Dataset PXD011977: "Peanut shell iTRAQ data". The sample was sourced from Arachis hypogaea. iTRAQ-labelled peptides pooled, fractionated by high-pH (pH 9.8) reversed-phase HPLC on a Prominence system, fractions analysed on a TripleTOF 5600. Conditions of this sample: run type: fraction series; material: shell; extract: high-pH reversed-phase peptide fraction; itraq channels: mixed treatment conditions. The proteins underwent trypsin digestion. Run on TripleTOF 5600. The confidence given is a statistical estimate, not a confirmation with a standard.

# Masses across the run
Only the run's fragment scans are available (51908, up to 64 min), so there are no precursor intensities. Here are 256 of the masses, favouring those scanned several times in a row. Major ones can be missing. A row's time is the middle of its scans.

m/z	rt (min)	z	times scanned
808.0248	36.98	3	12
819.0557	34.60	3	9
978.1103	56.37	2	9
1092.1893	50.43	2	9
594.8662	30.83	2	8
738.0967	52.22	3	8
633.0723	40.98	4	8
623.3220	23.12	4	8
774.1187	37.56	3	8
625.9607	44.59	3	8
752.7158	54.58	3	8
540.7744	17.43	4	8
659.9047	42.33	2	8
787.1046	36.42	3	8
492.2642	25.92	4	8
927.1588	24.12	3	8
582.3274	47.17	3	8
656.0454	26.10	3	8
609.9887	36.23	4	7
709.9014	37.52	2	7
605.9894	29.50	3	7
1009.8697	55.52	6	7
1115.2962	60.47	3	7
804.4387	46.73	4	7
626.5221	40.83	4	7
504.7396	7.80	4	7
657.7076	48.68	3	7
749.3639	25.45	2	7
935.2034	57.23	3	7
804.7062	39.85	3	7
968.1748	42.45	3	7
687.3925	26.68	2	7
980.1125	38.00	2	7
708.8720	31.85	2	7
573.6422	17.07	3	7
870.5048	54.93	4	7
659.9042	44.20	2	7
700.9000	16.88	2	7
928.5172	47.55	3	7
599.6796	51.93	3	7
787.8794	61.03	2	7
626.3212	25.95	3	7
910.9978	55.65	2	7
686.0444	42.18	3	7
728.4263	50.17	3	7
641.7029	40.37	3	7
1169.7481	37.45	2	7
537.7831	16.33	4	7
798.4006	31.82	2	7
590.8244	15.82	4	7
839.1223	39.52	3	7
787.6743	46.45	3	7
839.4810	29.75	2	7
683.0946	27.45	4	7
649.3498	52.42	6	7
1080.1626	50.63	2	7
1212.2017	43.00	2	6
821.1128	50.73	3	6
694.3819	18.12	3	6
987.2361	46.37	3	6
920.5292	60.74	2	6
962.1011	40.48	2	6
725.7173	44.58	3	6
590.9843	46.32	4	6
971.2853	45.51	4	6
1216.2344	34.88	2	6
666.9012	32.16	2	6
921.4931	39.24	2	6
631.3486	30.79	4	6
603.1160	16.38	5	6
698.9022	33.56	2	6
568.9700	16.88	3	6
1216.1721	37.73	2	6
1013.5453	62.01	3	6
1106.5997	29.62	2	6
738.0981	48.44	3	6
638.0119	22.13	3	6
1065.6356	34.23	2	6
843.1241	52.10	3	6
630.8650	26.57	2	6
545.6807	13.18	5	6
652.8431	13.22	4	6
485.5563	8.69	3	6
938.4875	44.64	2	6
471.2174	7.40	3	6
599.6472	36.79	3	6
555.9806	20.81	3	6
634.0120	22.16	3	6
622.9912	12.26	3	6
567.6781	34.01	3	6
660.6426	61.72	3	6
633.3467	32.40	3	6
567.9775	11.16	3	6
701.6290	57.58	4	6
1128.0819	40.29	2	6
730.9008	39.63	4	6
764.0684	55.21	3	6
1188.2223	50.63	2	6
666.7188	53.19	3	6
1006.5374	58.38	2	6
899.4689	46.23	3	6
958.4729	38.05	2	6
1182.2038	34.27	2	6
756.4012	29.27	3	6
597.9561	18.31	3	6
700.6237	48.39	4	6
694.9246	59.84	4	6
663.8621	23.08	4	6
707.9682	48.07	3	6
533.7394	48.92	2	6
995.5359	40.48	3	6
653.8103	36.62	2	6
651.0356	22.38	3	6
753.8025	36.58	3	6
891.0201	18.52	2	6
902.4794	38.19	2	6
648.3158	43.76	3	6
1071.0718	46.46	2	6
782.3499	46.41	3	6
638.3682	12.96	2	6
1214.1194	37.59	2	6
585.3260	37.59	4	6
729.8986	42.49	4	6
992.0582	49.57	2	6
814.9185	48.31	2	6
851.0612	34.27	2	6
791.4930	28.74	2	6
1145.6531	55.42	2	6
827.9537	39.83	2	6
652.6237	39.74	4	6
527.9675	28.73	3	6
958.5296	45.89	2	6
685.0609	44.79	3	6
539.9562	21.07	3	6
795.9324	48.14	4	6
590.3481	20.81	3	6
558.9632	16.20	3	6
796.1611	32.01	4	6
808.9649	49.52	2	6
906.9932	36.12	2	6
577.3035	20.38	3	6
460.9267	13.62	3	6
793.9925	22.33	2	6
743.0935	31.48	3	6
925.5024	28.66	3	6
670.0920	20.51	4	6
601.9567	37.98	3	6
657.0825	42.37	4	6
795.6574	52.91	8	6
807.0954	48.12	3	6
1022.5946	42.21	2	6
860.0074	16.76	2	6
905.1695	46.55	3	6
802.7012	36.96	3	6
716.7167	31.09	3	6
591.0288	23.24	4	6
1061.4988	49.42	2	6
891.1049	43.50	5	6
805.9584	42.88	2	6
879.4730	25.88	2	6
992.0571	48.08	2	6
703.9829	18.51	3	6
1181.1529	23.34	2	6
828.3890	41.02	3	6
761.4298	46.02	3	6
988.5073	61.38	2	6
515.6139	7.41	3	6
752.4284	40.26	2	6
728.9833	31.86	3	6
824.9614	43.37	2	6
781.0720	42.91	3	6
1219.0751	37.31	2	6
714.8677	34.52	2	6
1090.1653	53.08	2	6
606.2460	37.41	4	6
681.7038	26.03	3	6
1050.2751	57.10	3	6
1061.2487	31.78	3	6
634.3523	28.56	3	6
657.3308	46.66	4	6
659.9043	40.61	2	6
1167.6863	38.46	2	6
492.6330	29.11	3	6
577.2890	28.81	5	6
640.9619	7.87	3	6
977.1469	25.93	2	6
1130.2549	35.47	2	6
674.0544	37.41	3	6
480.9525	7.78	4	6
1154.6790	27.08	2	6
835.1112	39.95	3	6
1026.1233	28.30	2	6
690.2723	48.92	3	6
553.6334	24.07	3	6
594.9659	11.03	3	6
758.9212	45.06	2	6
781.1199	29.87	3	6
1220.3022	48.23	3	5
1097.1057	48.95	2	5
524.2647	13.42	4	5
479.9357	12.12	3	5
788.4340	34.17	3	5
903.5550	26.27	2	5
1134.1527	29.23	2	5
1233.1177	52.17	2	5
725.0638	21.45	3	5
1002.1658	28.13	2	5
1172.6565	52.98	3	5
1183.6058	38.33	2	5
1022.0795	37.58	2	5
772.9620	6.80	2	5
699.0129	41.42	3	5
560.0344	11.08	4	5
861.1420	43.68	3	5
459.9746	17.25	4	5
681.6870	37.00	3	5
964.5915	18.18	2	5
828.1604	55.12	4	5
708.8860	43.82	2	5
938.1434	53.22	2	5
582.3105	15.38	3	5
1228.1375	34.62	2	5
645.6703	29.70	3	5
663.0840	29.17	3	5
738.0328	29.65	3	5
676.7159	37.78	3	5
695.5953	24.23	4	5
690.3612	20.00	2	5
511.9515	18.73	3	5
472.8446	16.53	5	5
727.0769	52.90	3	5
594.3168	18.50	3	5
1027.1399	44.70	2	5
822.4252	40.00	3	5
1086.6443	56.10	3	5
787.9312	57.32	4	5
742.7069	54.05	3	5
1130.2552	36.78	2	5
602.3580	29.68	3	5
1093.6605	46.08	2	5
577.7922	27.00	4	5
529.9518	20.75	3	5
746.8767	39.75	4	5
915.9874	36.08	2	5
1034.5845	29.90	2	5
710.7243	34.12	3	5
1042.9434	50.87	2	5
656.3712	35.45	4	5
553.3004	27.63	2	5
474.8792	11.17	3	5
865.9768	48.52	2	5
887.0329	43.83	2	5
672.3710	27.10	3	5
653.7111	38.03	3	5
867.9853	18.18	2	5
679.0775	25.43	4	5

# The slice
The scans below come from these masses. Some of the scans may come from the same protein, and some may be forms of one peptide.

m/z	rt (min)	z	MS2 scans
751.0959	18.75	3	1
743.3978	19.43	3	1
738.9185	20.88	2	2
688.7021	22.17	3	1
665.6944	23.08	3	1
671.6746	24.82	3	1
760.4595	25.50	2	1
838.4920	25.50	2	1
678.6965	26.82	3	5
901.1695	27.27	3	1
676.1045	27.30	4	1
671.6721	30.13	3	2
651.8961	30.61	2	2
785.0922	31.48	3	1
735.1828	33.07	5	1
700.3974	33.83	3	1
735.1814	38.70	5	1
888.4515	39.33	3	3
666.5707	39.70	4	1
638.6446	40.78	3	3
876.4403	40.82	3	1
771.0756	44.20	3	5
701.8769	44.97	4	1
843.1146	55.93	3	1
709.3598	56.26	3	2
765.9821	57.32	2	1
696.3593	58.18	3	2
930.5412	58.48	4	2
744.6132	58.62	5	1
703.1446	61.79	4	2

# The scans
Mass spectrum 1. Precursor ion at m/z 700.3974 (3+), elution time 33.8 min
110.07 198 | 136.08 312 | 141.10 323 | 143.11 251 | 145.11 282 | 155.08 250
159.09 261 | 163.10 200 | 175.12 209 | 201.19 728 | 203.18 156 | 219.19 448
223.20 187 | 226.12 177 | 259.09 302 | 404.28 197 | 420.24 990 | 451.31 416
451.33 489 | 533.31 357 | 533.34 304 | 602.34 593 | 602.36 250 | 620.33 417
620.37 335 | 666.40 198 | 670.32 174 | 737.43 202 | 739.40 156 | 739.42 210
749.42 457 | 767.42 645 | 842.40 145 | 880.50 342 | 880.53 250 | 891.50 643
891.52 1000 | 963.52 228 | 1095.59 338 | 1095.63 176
ID: [iTRAQ8plex]-DISFLTNLPGASQK[iTRAQ8plex] - confident
Protein: NAD-dependent epimerase/dehydratase domain-containing protein (Ahy_B10g106257, A0A444XA97)
Assigned peaks: 891.52 [y_6] | 420.24 [b_1] | 767.42 [b_4] | 602.34 [b_3-H2O] | 451.33 [y_1] | 749.42 [b_4-H2O] | 533.31 [b_2] | 880.50 [b_5] | 1095.59 [b_7] | 620.37 [b_3] | 155.08 [internal-PG] | 739.42 [a_4] | 737.43 [y_4]

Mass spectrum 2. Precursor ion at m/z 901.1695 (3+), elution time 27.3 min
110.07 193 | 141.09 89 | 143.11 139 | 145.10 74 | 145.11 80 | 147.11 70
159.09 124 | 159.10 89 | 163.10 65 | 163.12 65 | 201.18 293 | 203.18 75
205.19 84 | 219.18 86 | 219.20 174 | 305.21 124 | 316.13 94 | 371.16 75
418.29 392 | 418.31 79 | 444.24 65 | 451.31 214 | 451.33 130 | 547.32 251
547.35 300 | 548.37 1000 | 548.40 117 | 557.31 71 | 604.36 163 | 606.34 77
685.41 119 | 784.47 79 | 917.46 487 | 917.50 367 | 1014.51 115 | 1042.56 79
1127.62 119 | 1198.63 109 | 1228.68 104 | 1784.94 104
ID: [iTRAQ8plex]-IEGPTDPLASSTWEEVHPK[iTRAQ8plex] - probable
Protein: Protein ROOT HAIR DEFECTIVE 3 homolog (Ahy_B04g069788, A0A444ZDK8)
Assigned peaks: 548.37 [y_2] | 418.29 [b_1] | 917.50 [b_6] | 547.35 [b_2] | 451.31 [y_1] | 110.07 [imm(H)] | 604.36 [b_3] | 159.09 [imm(W)] | 305.21 [cleaved tag] | 1127.62 [b_8] | 1228.68 [y_7] | 1784.94 [y_13] | 784.47 [b_5-H2O]

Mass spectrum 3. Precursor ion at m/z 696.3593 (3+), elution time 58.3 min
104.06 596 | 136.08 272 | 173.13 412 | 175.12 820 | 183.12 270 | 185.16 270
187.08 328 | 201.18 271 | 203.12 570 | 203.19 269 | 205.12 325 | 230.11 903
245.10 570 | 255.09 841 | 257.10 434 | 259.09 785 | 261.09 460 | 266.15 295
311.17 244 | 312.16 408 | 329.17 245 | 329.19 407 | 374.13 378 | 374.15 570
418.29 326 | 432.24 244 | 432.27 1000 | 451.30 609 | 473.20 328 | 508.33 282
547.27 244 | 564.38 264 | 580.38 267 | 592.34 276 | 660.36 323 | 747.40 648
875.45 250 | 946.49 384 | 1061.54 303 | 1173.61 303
ID: [Acetyl]-AMEVTQVLLNAQSIDGTVR - probable
Protein: Importin N-terminal domain-containing protein (Ahy_A07g034127, A0A445CB29)
Assigned peaks: 175.12 [y_1] | 747.40 [y_7] | 104.06 [imm(M)] | 245.10 [b_2] | 946.49 [y_9] | 473.20 [b_4] | 660.36 [y_6] | 1173.61 [y_11] | 875.45 [y_8]

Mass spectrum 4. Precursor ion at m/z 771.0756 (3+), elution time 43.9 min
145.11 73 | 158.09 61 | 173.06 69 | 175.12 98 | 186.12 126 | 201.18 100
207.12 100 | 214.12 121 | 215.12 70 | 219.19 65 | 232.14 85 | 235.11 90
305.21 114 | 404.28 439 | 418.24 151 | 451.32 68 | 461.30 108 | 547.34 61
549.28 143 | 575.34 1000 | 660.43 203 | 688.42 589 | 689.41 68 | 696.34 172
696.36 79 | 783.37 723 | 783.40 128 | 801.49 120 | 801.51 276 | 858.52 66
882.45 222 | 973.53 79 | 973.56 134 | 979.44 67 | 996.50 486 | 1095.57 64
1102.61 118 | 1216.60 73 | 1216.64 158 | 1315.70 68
ID: [iTRAQ8plex]-VGNILGDENVNVSFMSVGR - confident
Protein: D-3-phosphoglycerate dehydrogenase (Ahy_B04g068939, A0A444ZB77)
Assigned peaks: 575.34 [b_3] | 783.37 [y_7] | 688.42 [b_4] | 996.50 [y_9] | 404.28 [b_1] | 801.51 [b_5] | 882.45 [y_8] | 696.34 [y_6] | 1216.64 [b_9] | 418.24 [y_4] | 549.28 [y_5] | 973.56 [b_7] | 186.12 [internal-NV-CO] | 214.12 [internal-NV] | 1102.61 [b_8] | 305.21 [cleaved tag] | 461.30 [b_2] | 175.12 [y_1] | 235.11 [internal-SF] | 232.14 [y_2] | 215.12 [y_2-NH3] | 173.06 [internal-GD] | 1315.70 [b_10] | 979.44 [y_9-NH3] | 858.52 [b_6] | 1095.57 [y_10] | 547.34 [a_3] | 158.09 [y_1-NH3]

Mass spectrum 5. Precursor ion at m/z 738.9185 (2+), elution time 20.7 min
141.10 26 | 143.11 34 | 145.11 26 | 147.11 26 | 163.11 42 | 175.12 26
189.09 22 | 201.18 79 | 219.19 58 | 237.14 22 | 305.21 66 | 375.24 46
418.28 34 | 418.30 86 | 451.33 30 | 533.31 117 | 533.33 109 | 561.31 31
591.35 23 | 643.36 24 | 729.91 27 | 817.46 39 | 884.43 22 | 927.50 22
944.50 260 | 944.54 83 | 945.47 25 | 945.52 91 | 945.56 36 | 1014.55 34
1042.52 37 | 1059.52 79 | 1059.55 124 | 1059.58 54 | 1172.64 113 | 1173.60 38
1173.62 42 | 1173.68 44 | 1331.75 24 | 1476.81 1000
ID: [iTRAQ8plex]-LN[Deamidated]GGAVVGEISR - possible; alternatively [iTRAQ8plex]-LQNVLSVDER - unlikely
More than one peptide fits the precursor and some of the fragments.
Protein: Mitochondrial outer membrane protein porin (Ahy_A06g030868, A0A444YW76), if the peptide is right
Assigned peaks, taking the likeliest candidate: 944.50 [y_10] | 1059.55 [y_11] | 533.33 [b_2] | 418.30 [b_1] | 305.21 [cleaved tag] | 375.24 [y_3] | 817.46 [b_6] | 1042.52 [y_11-NH3] | 729.91 [precursor-H2O++] | 175.12 [y_1] | 927.50 [y_10-NH3]

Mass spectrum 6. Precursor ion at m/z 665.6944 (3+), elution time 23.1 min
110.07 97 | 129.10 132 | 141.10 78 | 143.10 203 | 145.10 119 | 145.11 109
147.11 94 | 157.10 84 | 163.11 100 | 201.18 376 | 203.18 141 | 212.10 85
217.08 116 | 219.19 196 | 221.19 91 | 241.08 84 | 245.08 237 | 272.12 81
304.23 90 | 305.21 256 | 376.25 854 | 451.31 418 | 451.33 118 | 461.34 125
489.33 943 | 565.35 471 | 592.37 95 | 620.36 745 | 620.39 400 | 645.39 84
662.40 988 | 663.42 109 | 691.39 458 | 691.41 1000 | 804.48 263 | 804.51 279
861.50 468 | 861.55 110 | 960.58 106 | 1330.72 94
ID: [iTRAQ8plex]-AIMAIGVDEEPNK[iTRAQ8plex] - confident
Protein: D-3-phosphoglycerate dehydrogenase (Ahy_B04g068939, A0A444ZB77)
Assigned peaks: 691.41 [b_4] | 662.40 [y_3] | 489.33 [b_2] | 376.25 [b_1] | 620.36 [b_3] | 565.35 [y_2] | 861.50 [b_6] | 451.31 [y_1] | 804.51 [b_5] | 461.34 [a_2] | 960.58 [b_7] | 592.37 [a_3] | 157.10 [internal-GV] | 645.39 [y_3-NH3]

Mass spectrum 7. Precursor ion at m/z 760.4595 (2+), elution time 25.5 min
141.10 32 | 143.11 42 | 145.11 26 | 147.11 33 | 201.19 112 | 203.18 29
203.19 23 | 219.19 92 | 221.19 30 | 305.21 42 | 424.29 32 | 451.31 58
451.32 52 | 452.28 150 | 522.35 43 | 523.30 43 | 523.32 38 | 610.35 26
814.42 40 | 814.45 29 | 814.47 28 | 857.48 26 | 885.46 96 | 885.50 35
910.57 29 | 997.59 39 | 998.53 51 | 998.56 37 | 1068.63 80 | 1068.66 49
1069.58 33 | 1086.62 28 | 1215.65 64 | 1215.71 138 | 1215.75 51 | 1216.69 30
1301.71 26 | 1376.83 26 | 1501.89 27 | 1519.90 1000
ID: [iTRAQ8plex]-FASGFAIAK[iTRAQ8plex] - confident
Protein: Dirigent protein (Ahy_B03g067530, A0A445A752)
Assigned peaks: 452.28 [b_1] | 885.46 [b_6] | 1068.63 [y_8] | 451.32 [y_1] | 522.35 [y_2] | 997.59 [y_7] | 523.32 [b_2] | 998.56 [b_7] | 1069.58 [b_8] | 424.29 [a_1] | 910.57 [y_6] | 814.45 [b_5] | 610.35 [b_3] | 857.48 [a_6]

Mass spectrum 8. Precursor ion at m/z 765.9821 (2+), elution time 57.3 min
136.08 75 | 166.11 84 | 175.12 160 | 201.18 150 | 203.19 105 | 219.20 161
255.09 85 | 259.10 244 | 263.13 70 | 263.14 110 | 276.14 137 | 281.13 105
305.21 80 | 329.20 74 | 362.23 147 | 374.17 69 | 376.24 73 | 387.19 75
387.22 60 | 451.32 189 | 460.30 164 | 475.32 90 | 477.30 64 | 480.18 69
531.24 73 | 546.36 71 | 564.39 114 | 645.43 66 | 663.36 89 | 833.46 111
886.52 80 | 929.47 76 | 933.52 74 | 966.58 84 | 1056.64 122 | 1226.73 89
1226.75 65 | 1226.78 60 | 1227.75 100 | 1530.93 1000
ID: [iTRAQ8plex]-GIAVVVLDALTR - confident
Protein: HTH TFE/IIEalpha-type domain-containing protein (Ahy_B03g065543, A0A445A226)
Assigned peaks: 460.30 [y_4] | 175.12 [y_1] | 362.23 [b_1] | 1056.64 [y_10] | 475.32 [b_2] | 886.52 [y_8] | 305.21 [cleaved tag] | 546.36 [b_3] | 645.43 [b_4]

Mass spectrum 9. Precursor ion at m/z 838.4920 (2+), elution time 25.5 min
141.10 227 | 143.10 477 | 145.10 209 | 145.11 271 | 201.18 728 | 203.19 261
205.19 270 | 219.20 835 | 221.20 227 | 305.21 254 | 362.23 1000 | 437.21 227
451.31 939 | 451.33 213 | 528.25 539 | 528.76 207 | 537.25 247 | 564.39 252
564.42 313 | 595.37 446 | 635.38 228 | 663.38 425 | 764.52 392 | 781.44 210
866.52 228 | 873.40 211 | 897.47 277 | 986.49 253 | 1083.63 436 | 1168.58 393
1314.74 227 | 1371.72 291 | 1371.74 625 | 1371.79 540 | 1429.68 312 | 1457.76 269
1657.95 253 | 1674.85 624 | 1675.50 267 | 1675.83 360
ID: [iTRAQ8plex]-GPGFFSAIGSK[iTRAQ8plex] - confident
Protein: Mitochondrial outer membrane protein porin (Ahy_A06g030868, A0A444YW76)
Assigned peaks: 362.23 [b_1] | 451.31 [y_1] | 595.37 [y_3] | 663.38 [b_4] | 897.47 [b_6] | 305.21 [cleaved tag] | 635.38 [a_4] | 866.52 [y_6] | 1314.74 [y_10]

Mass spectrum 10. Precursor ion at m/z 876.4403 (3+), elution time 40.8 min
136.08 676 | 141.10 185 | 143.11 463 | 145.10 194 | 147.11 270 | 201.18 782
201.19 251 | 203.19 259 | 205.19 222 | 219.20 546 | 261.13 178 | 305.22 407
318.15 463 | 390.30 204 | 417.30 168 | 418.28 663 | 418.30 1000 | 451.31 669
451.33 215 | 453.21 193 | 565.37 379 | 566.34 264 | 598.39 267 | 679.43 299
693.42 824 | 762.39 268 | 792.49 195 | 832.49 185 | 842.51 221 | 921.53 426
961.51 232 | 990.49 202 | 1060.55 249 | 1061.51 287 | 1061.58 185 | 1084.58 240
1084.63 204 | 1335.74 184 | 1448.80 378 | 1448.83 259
ID: [iTRAQ8plex]-INDN[Deamidated]VEAPYGYMELFDK[iTRAQ8plex] - unlikely; alternatively [iTRAQ8plex]-IN[Deamidated]DNVEAPYGYMELFDK[iTRAQ8plex] - unlikely
The doubt is over which residue is modified.
Protein: Bet v I/Major latex protein domain-containing protein (Ahy_B08g090121, A0A444XZI9), if the peptide is right
Assigned peaks, taking the likeliest candidate: 418.30 [b_1] | 451.31 [y_1] | 762.39 [b_4] | 566.34 [y_2] | 390.30 [a_1] | 990.49 [b_6]

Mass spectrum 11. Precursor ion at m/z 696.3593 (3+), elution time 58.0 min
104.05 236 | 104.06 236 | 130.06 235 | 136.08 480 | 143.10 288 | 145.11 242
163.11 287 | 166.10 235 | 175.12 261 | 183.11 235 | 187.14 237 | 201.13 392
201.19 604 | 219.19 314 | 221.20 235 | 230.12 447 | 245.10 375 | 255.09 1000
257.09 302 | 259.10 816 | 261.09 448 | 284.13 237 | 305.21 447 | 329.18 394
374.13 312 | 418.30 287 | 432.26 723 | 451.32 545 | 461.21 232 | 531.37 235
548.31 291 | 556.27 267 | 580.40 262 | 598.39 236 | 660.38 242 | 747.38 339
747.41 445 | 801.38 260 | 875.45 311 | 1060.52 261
The same precursor as scan 3 and at about the same time. The peaks in common include that scan's y_1, y_7 and y_8.
ID: [Acetyl]-AMEVTQVLLNAQSIDGTVR - probable
Protein: Importin N-terminal domain-containing protein (Ahy_A07g034127, A0A445CB29)
Assigned peaks: 432.26 [y_4] | 747.41 [y_7] | 374.13 [b_3] | 875.45 [y_8] | 175.12 [y_1] | 1060.52 [y_10] | 801.38 [b_7] | 104.05 [imm(M)]

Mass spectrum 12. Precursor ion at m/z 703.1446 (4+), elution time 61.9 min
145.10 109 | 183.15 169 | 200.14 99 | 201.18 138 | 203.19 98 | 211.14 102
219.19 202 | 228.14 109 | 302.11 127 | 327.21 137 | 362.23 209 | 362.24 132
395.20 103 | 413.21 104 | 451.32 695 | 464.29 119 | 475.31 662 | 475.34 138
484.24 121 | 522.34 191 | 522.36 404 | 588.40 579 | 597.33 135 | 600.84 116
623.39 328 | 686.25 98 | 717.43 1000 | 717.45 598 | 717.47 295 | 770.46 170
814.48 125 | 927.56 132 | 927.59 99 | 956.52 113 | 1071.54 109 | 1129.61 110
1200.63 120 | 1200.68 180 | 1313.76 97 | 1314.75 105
ID: [iTRAQ8plex]-GIIEPISDAIVNLVN[Deamidated]ADFTAK[iTRAQ8plex] - unlikely; alternatively [iTRAQ8plex]-GIIEPISDAIVNLVNADFTAK[iTRAQ8plex] selected as M+1 - unlikely; alternatively [iTRAQ8plex]-GIIEPISDAIVN[Deamidated]LVNADFTAK[iTRAQ8plex] - unlikely
Protein: D-3-phosphoglycerate dehydrogenase (Ahy_B04g068939, A0A444ZB77)
Assigned peaks, taking the likeliest candidate: 451.32 [y_1] | 475.31 [b_2] | 717.45 [b_4] | 588.40 [b_3] | 522.36 [y_2] | 623.39 [y_3] | 1200.68 [b_9] | 770.46 [y_4] | 362.24 [b_1] | 484.24 [internal-PISDA] | 956.52 [y_6] | 228.14 [internal-NL] | 927.59 [b_6] | 200.14 [internal-NL-CO] | 1313.76 [b_10]

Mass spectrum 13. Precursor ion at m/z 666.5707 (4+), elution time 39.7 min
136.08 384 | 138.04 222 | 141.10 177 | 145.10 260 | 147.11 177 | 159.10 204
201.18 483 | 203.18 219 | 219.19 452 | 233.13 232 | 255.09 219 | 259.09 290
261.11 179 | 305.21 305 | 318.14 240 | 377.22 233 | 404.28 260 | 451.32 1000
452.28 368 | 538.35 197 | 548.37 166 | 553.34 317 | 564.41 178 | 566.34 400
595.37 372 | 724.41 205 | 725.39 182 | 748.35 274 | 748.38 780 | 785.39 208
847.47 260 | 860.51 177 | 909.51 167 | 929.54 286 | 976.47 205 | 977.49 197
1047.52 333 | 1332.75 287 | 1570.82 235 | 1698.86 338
ID: [iTRAQ8plex]-VNDDVEAPYGYMEYFDK[iTRAQ8plex] - probable
Protein: a variant or close relative of Bet v I/Major latex protein domain-containing protein (Ahy_B08g090121, A0A444XZI9)
Assigned peaks: 451.32 [y_1] | 748.38 [b_4] | 566.34 [y_2] | 136.08 [imm(Y)] | 1047.52 [b_7] | 305.21 [cleaved tag] | 404.28 [b_1] | 318.14 [internal-PYG] | 976.47 [b_6]

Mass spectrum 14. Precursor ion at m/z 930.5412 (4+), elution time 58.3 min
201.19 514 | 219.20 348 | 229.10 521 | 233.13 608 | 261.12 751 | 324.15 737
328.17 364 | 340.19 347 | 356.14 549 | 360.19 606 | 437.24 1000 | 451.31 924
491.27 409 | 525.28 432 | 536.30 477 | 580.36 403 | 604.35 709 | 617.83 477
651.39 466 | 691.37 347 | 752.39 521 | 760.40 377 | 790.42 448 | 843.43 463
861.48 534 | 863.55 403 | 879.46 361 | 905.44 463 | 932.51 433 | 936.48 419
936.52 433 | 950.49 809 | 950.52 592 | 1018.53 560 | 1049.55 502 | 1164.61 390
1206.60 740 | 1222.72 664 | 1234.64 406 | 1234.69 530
ID: [iTRAQ8plex]-GELSSTAVNAPMVPPEIVSELAPYVVLAEK[iTRAQ8plex] - probable
Protein: D-3-phosphoglycerate dehydrogenase (Ahy_B04g068939, A0A444ZB77)
Assigned peaks: 451.31 [y_1] | 324.15 [internal-PPE] | 604.35 [b_3] | 1222.72 [y_8] | 950.52 [b_7] | 861.48 [y_13++] | 1234.69 [y_20-NH3++] | 1049.55 [b_8] | 536.30 [internal-PPEIV] | 651.39 [y_3] | 932.51 [b_7-H2O] | 491.27 [b_2] | 1234.64 [b_10] | 580.36 [y_2] | 863.55 [y_5] | 760.40 [b_5-H2O] | 879.46 [b_6]

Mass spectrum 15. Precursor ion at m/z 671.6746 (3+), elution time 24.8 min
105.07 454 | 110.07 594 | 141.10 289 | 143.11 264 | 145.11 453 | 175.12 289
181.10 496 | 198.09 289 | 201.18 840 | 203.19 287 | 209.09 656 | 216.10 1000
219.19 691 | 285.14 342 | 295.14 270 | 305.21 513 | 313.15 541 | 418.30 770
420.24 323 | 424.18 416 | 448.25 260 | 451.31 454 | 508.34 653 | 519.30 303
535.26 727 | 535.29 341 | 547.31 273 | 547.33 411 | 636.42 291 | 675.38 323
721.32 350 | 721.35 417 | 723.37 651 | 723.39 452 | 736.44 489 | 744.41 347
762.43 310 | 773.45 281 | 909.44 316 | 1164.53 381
ID: [iTRAQ8plex]-LEQSLNN[Deamidated]GEGFASSVR - likely; alternatively [iTRAQ8plex]-LEQSLN[Deamidated]NGEGFASSVR - unlikely; alternatively [iTRAQ8plex]-LEQSLNNGEGFASSVR selected as M+1 - unlikely
Protein: Protein ROOT HAIR DEFECTIVE 3 homolog (Ahy_B04g069788, A0A444ZDK8), if the peptide is right
Assigned peaks, taking the likeliest candidate: 418.30 [b_1] | 305.21 [cleaved tag] | 723.39 [y_7] | 547.33 [b_2] | 744.41 [b_4-H2O] | 909.44 [y_9] | 762.43 [b_4] | 175.12 [y_1] | 448.25 [y_4]

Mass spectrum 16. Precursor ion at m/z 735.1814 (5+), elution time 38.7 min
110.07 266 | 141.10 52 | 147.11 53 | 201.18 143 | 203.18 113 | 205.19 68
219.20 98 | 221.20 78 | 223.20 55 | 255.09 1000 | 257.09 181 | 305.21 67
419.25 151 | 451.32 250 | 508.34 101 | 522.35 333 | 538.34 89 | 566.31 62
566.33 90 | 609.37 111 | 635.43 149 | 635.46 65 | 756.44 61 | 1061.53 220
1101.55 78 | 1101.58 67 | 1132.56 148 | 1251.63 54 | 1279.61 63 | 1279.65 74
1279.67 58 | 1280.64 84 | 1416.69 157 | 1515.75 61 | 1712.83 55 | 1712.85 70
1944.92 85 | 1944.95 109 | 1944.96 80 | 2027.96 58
ID: [iTRAQ8plex]-NFHGSVDAFHVNTVDTTGAGDSFVGSLLAK[iTRAQ8plex] - probable
Protein: fructokinase (Ahy_A08g039047, A0A445BV50)
Assigned peaks: 522.35 [y_2] | 110.07 [imm(H)] | 451.32 [y_1] | 1061.53 [b_7] | 1416.69 [b_10] | 419.25 [b_1] | 1132.56 [b_8] | 1944.95 [b_15] | 566.33 [b_2] | 538.34 [a_2] | 1279.65 [b_9] | 1712.85 [b_13-H2O] | 305.21 [cleaved tag] | 1515.75 [b_11] | 2027.96 [b_16-H2O] | 1251.63 [a_9]

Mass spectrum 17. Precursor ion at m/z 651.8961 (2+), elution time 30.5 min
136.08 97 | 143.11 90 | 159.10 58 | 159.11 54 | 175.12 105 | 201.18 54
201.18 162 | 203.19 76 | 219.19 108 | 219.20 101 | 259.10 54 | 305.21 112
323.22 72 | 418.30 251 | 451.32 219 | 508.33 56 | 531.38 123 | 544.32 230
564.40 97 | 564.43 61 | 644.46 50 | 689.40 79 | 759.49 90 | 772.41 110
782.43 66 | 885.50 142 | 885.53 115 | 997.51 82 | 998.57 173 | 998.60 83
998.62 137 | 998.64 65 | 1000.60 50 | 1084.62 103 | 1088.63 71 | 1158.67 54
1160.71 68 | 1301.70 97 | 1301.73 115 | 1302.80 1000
ID: [iTRAQ8plex]-LLLDLQQR - probable
Protein: Rhodanese domain-containing protein (Ahy_B03g068331, A0A445A9D2)
Assigned peaks: 1302.80 [precursor] | 418.30 [b_1] | 544.32 [y_4] | 531.38 [b_2] | 885.53 [y_7] | 175.12 [y_1] | 759.49 [b_4] | 644.46 [b_3]

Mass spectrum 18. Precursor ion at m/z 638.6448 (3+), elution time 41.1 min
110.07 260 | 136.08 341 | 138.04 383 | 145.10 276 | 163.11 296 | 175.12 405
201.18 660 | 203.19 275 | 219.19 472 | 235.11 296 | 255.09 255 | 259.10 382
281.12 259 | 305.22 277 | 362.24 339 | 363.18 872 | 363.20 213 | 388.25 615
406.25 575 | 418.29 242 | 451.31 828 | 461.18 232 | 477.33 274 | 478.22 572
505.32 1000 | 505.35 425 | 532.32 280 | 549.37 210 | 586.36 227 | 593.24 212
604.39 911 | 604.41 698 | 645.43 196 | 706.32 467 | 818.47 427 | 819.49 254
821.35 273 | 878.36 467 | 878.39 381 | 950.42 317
ID: [iTRAQ8plex]-TVVVDFAGDLDDGMR - confident
Protein: Very-long-chain 3-oxoacyl-CoA reductase (Ahy_B10g101737, A0A444X096)
Assigned peaks: 505.32 [b_2] | 604.39 [b_3] | 363.18 [y_3] | 406.25 [b_1] | 478.22 [y_4] | 706.32 [y_6] | 878.36 [y_8] | 175.12 [y_1] | 477.33 [a_2] | 821.35 [y_7] | 461.18 [y_4-NH3] | 593.24 [y_5]

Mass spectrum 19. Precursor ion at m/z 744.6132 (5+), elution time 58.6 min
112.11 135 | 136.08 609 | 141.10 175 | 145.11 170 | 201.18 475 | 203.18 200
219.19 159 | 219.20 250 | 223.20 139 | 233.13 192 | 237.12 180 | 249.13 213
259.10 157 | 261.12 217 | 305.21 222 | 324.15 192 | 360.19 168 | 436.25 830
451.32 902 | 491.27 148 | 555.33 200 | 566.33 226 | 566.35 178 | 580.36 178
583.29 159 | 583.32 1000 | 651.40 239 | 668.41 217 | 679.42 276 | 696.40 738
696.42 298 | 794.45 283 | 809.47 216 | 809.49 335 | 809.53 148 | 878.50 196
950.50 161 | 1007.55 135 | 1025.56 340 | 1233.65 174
Same neutral mass as scan 14, in a different charge state and at about the same time. The peaks in common include scan 14's b_2, b_7, y_1, y_2 and y_3.
ID: [iTRAQ8plex]-GELSSTAVNAPMVPPEIVSELAPYVVLAEK[iTRAQ8plex] - possible
Protein: D-3-phosphoglycerate dehydrogenase (Ahy_B04g068939, A0A444ZB77), if the peptide is right
Assigned peaks: 451.32 [y_1] | 136.08 [imm(Y)] | 651.40 [y_3] | 305.21 [cleaved tag] | 580.36 [y_2] | 950.50 [b_7] | 491.27 [b_2]

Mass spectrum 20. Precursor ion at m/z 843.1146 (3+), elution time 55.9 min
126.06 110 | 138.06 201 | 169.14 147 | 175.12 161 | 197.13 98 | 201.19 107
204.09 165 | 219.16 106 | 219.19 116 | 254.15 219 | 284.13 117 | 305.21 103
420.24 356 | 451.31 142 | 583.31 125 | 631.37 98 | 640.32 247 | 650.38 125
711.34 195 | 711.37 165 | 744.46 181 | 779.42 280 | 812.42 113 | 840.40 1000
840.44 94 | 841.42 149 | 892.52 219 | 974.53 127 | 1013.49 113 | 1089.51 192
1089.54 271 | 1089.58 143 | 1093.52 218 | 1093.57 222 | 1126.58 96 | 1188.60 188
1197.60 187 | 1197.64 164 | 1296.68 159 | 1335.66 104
ID: [iTRAQ8plex]-DYGAEPVGVFVDDDLETILR - confident
Protein: phosphoribosylanthranilate isomerase (Ahy_B10g102586, A0A444X2D7)
Assigned peaks: 840.40 [b_5] | 420.24 [b_1] | 1089.54 [y_9] | 640.32 [b_3] | 1093.57 [b_8] | 1188.60 [y_10] | 744.46 [y_6] | 711.37 [b_4] | 175.12 [y_1] | 974.53 [y_8] | 583.31 [b_2] | 1335.66 [y_11] | 305.21 [cleaved tag] | 631.37 [y_5]

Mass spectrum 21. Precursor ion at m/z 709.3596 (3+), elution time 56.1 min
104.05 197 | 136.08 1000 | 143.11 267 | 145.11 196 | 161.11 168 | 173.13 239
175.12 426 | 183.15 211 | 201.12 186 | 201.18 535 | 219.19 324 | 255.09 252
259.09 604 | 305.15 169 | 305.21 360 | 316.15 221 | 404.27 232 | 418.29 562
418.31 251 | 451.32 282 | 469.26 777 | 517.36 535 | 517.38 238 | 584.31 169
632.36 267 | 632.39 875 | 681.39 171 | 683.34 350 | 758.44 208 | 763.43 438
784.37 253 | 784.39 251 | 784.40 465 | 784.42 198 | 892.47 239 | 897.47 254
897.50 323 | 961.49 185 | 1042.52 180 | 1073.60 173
ID: [iTRAQ8plex]-LVDMESSYLTVDFFR - confident
Protein: Dynamin-related protein 1C (Ahy_B03g062456, A0A444ZU90)
Assigned peaks: 632.39 [b_3] | 469.26 [y_3] | 418.29 [b_1] | 517.36 [b_2] | 784.40 [y_6] | 763.43 [b_4] | 175.12 [y_1] | 305.21 [cleaved tag] | 683.34 [y_5] | 897.47 [y_7] | 892.47 [b_5] | 316.15 [internal-TVD] | 104.05 [imm(M)] | 961.49 [b_6-H2O] | 1042.52 [y_8-H2O] | 305.15 [y_2-NH3]

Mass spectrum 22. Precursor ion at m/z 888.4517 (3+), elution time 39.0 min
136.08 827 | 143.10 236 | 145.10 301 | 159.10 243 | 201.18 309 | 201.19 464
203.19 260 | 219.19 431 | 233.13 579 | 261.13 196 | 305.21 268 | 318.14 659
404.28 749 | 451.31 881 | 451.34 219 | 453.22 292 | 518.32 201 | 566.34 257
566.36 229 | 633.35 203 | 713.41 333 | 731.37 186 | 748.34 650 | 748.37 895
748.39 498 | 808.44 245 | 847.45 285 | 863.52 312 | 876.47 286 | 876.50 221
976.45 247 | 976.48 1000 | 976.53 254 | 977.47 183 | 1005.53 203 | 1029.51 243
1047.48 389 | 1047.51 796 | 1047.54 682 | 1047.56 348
Same neutral mass as scan 13, at another charge. The peaks in common include that scan's b_1, b_4, b_6, b_7, y_1 and y_2.
ID: [iTRAQ8plex]-VNDDVEAPYGYMEYFDK[iTRAQ8plex] - confident
Protein: a variant or close relative of Bet v I/Major latex protein domain-containing protein (Ahy_B08g090121, A0A444XZI9)
Assigned peaks: 976.48 [b_6] | 748.37 [b_4] | 451.31 [y_1] | 136.08 [imm(Y)] | 404.28 [b_1] | 1047.54 [b_7] | 318.14 [internal-PYG] | 713.41 [y_3] | 876.47 [y_4] | 847.45 [b_5] | 305.21 [cleaved tag] | 566.34 [y_2] | 1029.51 [b_7-H2O] | 633.35 [b_3] | 1005.53 [y_5] | 518.32 [b_2]

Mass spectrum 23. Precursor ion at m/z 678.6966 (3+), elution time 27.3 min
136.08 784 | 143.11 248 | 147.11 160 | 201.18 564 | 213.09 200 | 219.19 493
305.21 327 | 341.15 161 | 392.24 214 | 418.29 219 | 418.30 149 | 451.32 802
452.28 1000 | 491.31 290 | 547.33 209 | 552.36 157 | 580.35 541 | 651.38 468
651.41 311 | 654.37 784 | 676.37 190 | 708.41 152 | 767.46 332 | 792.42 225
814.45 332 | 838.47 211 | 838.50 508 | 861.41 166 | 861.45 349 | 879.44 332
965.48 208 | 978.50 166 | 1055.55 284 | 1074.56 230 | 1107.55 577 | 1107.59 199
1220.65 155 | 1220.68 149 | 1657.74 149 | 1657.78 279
ID: [iTRAQ8plex]-FPENSVELYAEK[iTRAQ8plex] - confident
Protein: KH type-2 domain-containing protein (Ahy_A03g013881, A0A445DWK8)
Assigned peaks: 452.28 [b_1] | 451.32 [y_1] | 136.08 [imm(Y)] | 1107.55 [b_7] | 580.35 [y_2] | 861.45 [b_5-H2O] | 814.45 [y_4] | 879.44 [b_5] | 305.21 [cleaved tag] | 651.41 [y_3] | 792.42 [b_4] | 978.50 [b_6] | 1220.65 [b_8]
Probable co-eluting peptide: [iTRAQ8plex]-SVYLAFAPDEEIGGHDGAEK[iTRAQ8plex], charge 4, m/z 679.10; its peaks: 491.31 [b_2] | 654.37 [b_3] | 708.41 [y_4] | 767.46 [b_4] | 838.50 [b_5] | 1657.78 [y_13]

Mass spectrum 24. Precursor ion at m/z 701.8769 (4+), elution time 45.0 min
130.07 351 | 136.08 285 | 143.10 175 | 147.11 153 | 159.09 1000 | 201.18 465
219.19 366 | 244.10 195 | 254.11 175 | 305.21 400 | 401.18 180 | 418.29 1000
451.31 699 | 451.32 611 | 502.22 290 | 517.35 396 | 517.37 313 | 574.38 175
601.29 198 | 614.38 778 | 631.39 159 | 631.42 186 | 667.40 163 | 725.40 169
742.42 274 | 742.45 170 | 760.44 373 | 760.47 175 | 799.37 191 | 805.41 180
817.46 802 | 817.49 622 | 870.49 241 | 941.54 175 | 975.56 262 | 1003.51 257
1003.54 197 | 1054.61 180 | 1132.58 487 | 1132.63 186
ID: [iTRAQ8plex]-IVGGEGWEPSSFTVLAQQYK[iTRAQ8plex] - confident
Protein: glycerol-3-phosphate dehydrogenase (Ahy_B09g098883, A0A444XT88)
Assigned peaks: 418.29 [b_1] | 159.09 [imm(W)] | 817.46 [b_6] | 614.38 [y_2] | 451.32 [y_1] | 1132.58 [b_8] | 760.44 [b_5] | 517.37 [b_2] | 136.08 [imm(Y)] | 870.49 [y_4] | 1003.54 [b_7] | 631.42 [b_4] | 1054.61 [y_6] | 941.54 [y_5] | 574.38 [b_3] | 742.45 [y_3] | 725.40 [y_3-NH3]

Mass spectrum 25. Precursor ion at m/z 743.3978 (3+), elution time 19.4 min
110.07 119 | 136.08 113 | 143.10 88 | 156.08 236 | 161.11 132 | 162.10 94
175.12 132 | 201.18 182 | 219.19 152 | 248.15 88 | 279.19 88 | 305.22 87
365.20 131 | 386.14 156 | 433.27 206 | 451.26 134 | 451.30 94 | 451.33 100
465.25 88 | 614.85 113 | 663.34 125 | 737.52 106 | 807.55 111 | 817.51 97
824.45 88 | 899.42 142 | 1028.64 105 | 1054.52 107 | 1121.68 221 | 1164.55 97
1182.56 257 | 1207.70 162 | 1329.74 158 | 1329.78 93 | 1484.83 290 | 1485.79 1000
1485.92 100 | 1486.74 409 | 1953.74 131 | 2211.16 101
ID: [iTRAQ8plex]-K[iTRAQ8plex]AGYAETPGFLVDDH - probable
Protein: Glucose-6-phosphate 1-dehydrogenase (Ahy_B02g057888, A0A445AD74)
Assigned peaks: 1182.56 [y_11-H2O] | 156.08 [y_1] | 386.14 [y_3] | 899.42 [y_8] | 110.07 [imm(H)] | 136.08 [imm(Y)] | 614.85 [b_6++] | 737.52 [b_1] | 1028.64 [b_4] | 1329.78 [b_7]

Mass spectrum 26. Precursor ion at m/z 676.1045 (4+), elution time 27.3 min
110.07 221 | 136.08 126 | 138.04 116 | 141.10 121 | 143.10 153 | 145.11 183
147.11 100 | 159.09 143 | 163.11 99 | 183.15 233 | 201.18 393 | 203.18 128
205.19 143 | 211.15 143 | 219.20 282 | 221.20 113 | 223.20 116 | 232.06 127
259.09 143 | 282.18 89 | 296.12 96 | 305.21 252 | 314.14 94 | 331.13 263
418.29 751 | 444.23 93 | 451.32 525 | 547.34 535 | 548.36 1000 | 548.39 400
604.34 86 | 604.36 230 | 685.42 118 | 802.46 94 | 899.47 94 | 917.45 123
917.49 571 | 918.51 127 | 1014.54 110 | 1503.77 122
Same neutral mass as scan 2, in a different charge state and at about the same time. Shared peaks include scan 2's b_1, b_2, b_3, b_6, y_1 and y_2.
ID: [iTRAQ8plex]-IEGPTDPLASSTWEEVHPK[iTRAQ8plex] - confident
Protein: Protein ROOT HAIR DEFECTIVE 3 homolog (Ahy_B04g069788, A0A444ZDK8)
Assigned peaks: 548.36 [y_2] | 418.29 [b_1] | 917.49 [b_6] | 547.34 [b_2] | 451.32 [y_1] | 305.21 [cleaved tag] | 183.15 [internal-PL-CO] | 604.36 [b_3] | 110.07 [imm(H)] | 211.15 [internal-PL] | 159.09 [imm(W)] | 259.09 [internal-EE] | 1503.77 [y_10] | 685.42 [y_3] | 1014.54 [b_7] | 802.46 [b_5] | 899.47 [b_6-H2O] | 282.18 [internal-PLA]

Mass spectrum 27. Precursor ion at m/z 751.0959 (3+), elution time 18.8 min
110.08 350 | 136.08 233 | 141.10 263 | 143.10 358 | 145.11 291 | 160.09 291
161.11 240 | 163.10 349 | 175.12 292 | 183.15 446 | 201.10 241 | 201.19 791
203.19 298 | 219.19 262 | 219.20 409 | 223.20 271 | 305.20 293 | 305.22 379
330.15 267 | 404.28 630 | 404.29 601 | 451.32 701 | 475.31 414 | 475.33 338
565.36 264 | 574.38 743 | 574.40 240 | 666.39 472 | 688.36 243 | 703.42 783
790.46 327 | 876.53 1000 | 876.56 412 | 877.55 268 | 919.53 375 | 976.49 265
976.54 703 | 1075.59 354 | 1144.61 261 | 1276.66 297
ID: [iTRAQ8plex]-VAVESEGVSNVPLTNK[iTRAQ8plex] - confident
Protein: Protein kinase domain-containing protein (Ahy_A07g035820, A0A445CEJ0)
Assigned peaks: 876.53 [y_5] | 703.42 [b_4] | 574.38 [b_3] | 976.54 [b_7] | 451.32 [y_1] | 404.28 [b_1] | 666.39 [y_3] | 475.31 [b_2] | 1075.59 [b_8] | 790.46 [b_5] | 1276.66 [b_10] | 565.36 [y_2] | 1144.61 [b_9-H2O]

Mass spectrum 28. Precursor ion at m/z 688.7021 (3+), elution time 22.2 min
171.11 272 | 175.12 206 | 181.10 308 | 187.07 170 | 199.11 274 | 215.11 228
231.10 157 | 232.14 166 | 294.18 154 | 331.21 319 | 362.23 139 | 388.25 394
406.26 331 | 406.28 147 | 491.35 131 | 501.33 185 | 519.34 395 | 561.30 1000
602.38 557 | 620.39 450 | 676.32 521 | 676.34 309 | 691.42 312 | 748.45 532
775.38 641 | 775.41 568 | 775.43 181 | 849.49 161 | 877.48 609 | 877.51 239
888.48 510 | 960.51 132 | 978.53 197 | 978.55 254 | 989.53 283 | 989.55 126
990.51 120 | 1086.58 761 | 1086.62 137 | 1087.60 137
ID: [iTRAQ8plex]-TLTAGETPTIVDTEVGR - confident
Protein: CN hydrolase domain-containing protein (Ahy_B10g105925, A0A444X977)
Assigned peaks: 561.30 [y_5] | 1086.58 [y_10] | 775.38 [y_7] | 877.48 [b_6] | 602.38 [b_3-H2O] | 748.45 [b_5] | 676.32 [y_6] | 888.48 [y_8] | 620.39 [b_3] | 519.34 [b_2] | 406.26 [b_1] | 331.21 [y_3] | 691.42 [b_4] | 989.53 [y_9] | 215.11 [y_2-NH3] | 175.12 [y_1] | 978.53 [b_7] | 501.33 [b_2-H2O] | 232.14 [y_2] | 849.49 [a_6] | 231.10 [internal-ET] | 960.51 [b_7-H2O] | 491.35 [a_2]

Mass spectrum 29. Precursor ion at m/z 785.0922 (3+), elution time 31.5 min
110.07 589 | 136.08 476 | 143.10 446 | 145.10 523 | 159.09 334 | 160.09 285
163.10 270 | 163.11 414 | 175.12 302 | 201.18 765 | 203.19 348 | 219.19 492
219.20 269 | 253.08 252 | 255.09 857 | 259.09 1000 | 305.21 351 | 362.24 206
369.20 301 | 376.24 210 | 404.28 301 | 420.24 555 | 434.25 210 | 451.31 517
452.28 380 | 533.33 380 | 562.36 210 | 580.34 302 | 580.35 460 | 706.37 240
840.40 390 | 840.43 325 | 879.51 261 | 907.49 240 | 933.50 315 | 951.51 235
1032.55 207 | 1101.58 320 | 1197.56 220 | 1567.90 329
ID: [iTRAQ8plex]-GPHEDLEN[Deamidated]YLDAIEK[iTRAQ8plex] selected as M+1 - possible; alternatively [iTRAQ8plex]-GPHEDLENYLDAIEK[iTRAQ8plex] selected as M+2 - unlikely
A deamidated peptide is hard to tell from a heavier isotope of the unmodified one.
Protein: Exocyst subunit Exo70 family protein (Ahy_B09g098469, A0A444XRB4), if the peptide is right
Assigned peaks, taking the likeliest candidate: 110.07 [imm(H)] | 451.31 [y_1] | 136.08 [imm(Y)] | 580.35 [y_2] | 305.21 [cleaved tag] | 840.43 [b_5] | 879.51 [y_5] | 1197.56 [b_8] | 562.36 [y_2-H2O] | 362.24 [b_1]

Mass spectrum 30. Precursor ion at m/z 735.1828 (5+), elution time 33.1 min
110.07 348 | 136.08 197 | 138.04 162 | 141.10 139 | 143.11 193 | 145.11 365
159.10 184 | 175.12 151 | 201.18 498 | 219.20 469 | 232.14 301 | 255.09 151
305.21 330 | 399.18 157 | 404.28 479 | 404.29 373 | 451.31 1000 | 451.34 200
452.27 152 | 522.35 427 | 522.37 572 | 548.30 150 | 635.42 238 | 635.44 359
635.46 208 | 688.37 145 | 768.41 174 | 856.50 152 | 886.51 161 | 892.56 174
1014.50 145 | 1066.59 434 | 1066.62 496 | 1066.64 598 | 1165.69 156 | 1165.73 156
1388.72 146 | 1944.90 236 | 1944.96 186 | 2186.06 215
ID: [iTRAQ8plex]-NFHGSVDAFHVNTVDTTGAGDSFVGSLLAK[iTRAQ8plex] - possible
Protein: fructokinase (Ahy_A08g039047, A0A445BV50), if the peptide is right
Assigned peaks: 451.31 [y_1] | 522.35 [y_2] | 635.44 [y_3] | 305.21 [cleaved tag] | 1944.90 [b_15] | 892.56 [y_6] | 548.30 [b_2-H2O]

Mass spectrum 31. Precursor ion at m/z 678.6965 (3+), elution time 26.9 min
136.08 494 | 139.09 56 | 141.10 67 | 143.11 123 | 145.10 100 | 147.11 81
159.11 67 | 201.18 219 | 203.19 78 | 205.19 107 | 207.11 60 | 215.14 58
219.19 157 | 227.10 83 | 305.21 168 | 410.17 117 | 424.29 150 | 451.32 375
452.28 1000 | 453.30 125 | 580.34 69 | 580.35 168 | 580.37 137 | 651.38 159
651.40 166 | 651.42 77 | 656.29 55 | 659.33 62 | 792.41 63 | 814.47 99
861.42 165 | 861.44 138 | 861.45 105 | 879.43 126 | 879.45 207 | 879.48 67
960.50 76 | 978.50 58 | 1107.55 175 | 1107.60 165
The same precursor as scan 23 and at about the same time. The peaks in common include that scan's b_1, b_4, b_5, b_7, y_1, y_2 and y_3.
ID: [iTRAQ8plex]-FPENSVELYAEK[iTRAQ8plex] - confident
Protein: KH type-2 domain-containing protein (Ahy_A03g013881, A0A445DWK8)
Assigned peaks: 452.28 [b_1] | 136.08 [imm(Y)] | 451.32 [y_1] | 879.45 [b_5] | 1107.55 [b_7] | 305.21 [cleaved tag] | 580.35 [y_2] | 651.40 [y_3] | 424.29 [a_1] | 861.44 [b_5-H2O] | 814.47 [y_4] | 960.50 [b_6-H2O] | 792.41 [b_4]

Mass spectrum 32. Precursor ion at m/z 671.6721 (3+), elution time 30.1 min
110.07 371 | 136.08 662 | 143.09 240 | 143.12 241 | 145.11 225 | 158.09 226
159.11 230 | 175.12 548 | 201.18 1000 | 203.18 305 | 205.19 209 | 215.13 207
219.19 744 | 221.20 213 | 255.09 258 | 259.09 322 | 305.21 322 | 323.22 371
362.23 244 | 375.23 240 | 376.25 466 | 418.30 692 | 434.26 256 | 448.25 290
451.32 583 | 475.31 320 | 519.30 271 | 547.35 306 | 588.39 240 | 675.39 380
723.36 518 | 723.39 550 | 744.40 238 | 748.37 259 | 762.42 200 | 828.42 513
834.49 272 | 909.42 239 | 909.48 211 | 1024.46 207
ID: [iTRAQ8plex]-LEQSLNN[Deamidated]GEGFASSVR - probable
Protein: Protein ROOT HAIR DEFECTIVE 3 homolog (Ahy_B04g069788, A0A444ZDK8)
Assigned peaks: 418.30 [b_1] | 723.39 [y_7] | 175.12 [y_1] | 675.39 [b_3] | 547.35 [b_2] | 448.25 [y_4] | 519.30 [y_5] | 158.09 [y_1-NH3] | 1024.46 [y_10] | 762.42 [b_4]

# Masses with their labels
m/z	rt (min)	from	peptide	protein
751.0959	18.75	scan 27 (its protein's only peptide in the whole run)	[iTRAQ8plex]-VAVESEGVSNVPLTNK[iTRAQ8plex]	Protein kinase domain-containing protein (A0A445CEJ0) (rests on one peptide)
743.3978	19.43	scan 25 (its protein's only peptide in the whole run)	[iTRAQ8plex]-K[iTRAQ8plex]AGYAETPGFLVDDH	Glucose-6-phosphate 1-dehydrogenase (A0A445AD74) (rests on one peptide)
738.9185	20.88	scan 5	[iTRAQ8plex]-LN[Deamidated]GGAVVGEISR (only a guess)	Mitochondrial outer membrane protein porin (A0A444YW76), if the peptide is right
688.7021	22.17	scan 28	[iTRAQ8plex]-TLTAGETPTIVDTEVGR	CN hydrolase domain-containing protein (A0A444X977)
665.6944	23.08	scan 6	[iTRAQ8plex]-AIMAIGVDEEPNK[iTRAQ8plex]	D-3-phosphoglycerate dehydrogenase (A0A444ZB77)
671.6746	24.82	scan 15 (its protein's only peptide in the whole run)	[iTRAQ8plex]-LEQSLNN[Deamidated]GEGFASSVR (uncertain)	Protein ROOT HAIR DEFECTIVE 3 homolog (A0A444ZDK8), if the peptide is right (rests on one peptide)
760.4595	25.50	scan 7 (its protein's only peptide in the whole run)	[iTRAQ8plex]-FASGFAIAK[iTRAQ8plex]	Dirigent protein (A0A445A752) (rests on one peptide)
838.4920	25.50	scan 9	[iTRAQ8plex]-GPGFFSAIGSK[iTRAQ8plex]	Mitochondrial outer membrane protein porin (A0A444YW76)
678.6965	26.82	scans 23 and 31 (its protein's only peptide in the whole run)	[iTRAQ8plex]-FPENSVELYAEK[iTRAQ8plex]	KH type-2 domain-containing protein (A0A445DWK8) (rests on one peptide)
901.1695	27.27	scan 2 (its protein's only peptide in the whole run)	[iTRAQ8plex]-IEGPTDPLASSTWEEVHPK[iTRAQ8plex]	Protein ROOT HAIR DEFECTIVE 3 homolog (A0A444ZDK8) (rests on one peptide)
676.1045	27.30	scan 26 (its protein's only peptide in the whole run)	[iTRAQ8plex]-IEGPTDPLASSTWEEVHPK[iTRAQ8plex]	Protein ROOT HAIR DEFECTIVE 3 homolog (A0A444ZDK8) (rests on one peptide)
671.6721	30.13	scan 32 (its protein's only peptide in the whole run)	[iTRAQ8plex]-LEQSLNN[Deamidated]GEGFASSVR	Protein ROOT HAIR DEFECTIVE 3 homolog (A0A444ZDK8) (rests on one peptide)
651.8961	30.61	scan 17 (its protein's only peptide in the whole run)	[iTRAQ8plex]-LLLDLQQR	Rhodanese domain-containing protein (A0A445A9D2) (rests on one peptide)
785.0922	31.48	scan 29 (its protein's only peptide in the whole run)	[iTRAQ8plex]-GPHEDLEN[Deamidated]YLDAIEK[iTRAQ8plex] selected as M+1 (uncertain)	Exocyst subunit Exo70 family protein (A0A444XRB4), if the peptide is right (rests on one peptide)
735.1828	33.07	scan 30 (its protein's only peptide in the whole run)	[iTRAQ8plex]-NFHGSVDAFHVNTVDTTGAGDSFVGSLLAK[iTRAQ8plex] (uncertain)	fructokinase (A0A445BV50), if the peptide is right (rests on one peptide)
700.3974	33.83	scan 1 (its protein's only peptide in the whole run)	[iTRAQ8plex]-DISFLTNLPGASQK[iTRAQ8plex]	NAD-dependent epimerase/dehydratase domain-containing protein (A0A444XA97) (rests on one peptide)
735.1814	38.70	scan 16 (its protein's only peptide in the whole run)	[iTRAQ8plex]-NFHGSVDAFHVNTVDTTGAGDSFVGSLLAK[iTRAQ8plex]	fructokinase (A0A445BV50) (rests on one peptide)
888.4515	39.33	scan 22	[iTRAQ8plex]-VNDDVEAPYGYMEYFDK[iTRAQ8plex]	a variant or close relative of Bet v I/Major latex protein domain-containing protein (A0A444XZI9)
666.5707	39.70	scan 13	[iTRAQ8plex]-VNDDVEAPYGYMEYFDK[iTRAQ8plex]	a variant or close relative of Bet v I/Major latex protein domain-containing protein (A0A444XZI9)
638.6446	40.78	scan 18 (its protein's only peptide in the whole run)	[iTRAQ8plex]-TVVVDFAGDLDDGMR	Very-long-chain 3-oxoacyl-CoA reductase (A0A444X096) (rests on one peptide)
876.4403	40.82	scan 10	[iTRAQ8plex]-INDN[Deamidated]VEAPYGYMELFDK[iTRAQ8plex] (only a guess)	Bet v I/Major latex protein domain-containing protein (A0A444XZI9), if the peptide is right
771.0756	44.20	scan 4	[iTRAQ8plex]-VGNILGDENVNVSFMSVGR	D-3-phosphoglycerate dehydrogenase (A0A444ZB77)
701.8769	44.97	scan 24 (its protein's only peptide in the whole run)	[iTRAQ8plex]-IVGGEGWEPSSFTVLAQQYK[iTRAQ8plex]	glycerol-3-phosphate dehydrogenase (A0A444XT88) (rests on one peptide)
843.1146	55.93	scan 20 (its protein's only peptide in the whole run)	[iTRAQ8plex]-DYGAEPVGVFVDDDLETILR	phosphoribosylanthranilate isomerase (A0A444X2D7) (rests on one peptide)
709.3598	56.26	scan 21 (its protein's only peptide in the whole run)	[iTRAQ8plex]-LVDMESSYLTVDFFR	Dynamin-related protein 1C (A0A444ZU90) (rests on one peptide)
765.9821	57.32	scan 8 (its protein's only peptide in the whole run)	[iTRAQ8plex]-GIAVVVLDALTR	HTH TFE/IIEalpha-type domain-containing protein (A0A445A226) (rests on one peptide)
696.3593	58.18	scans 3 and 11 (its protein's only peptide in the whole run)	[Acetyl]-AMEVTQVLLNAQSIDGTVR	Importin N-terminal domain-containing protein (A0A445CB29) (rests on one peptide)
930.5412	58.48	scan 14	[iTRAQ8plex]-GELSSTAVNAPMVPPEIVSELAPYVVLAEK[iTRAQ8plex]	D-3-phosphoglycerate dehydrogenase (A0A444ZB77)
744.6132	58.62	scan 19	[iTRAQ8plex]-GELSSTAVNAPMVPPEIVSELAPYVVLAEK[iTRAQ8plex] (uncertain)	D-3-phosphoglycerate dehydrogenase (A0A444ZB77), if the peptide is right
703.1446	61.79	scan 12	[iTRAQ8plex]-GIIEPISDAIVNLVN[Deamidated]ADFTAK[iTRAQ8plex] (modification uncertain)	D-3-phosphoglycerate dehydrogenase (A0A444ZB77)

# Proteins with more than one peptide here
- Scans 2, 26 and 32: 2 peptides of Protein ROOT HAIR DEFECTIVE 3 homolog (Ahy_B04g069788, A0A444ZDK8). These scans cover residues 451-466 and 686-704 of its 894 residues. Scan 15 may belong here too.
- Scans 4, 6, 12 and 14: 4 peptides of D-3-phosphoglycerate dehydrogenase (Ahy_B04g068939, A0A444ZB77). These scans cover residues 391-420, 463-483, 572-590 and 597-609 of its 629 residues. Scan 19 may belong here too.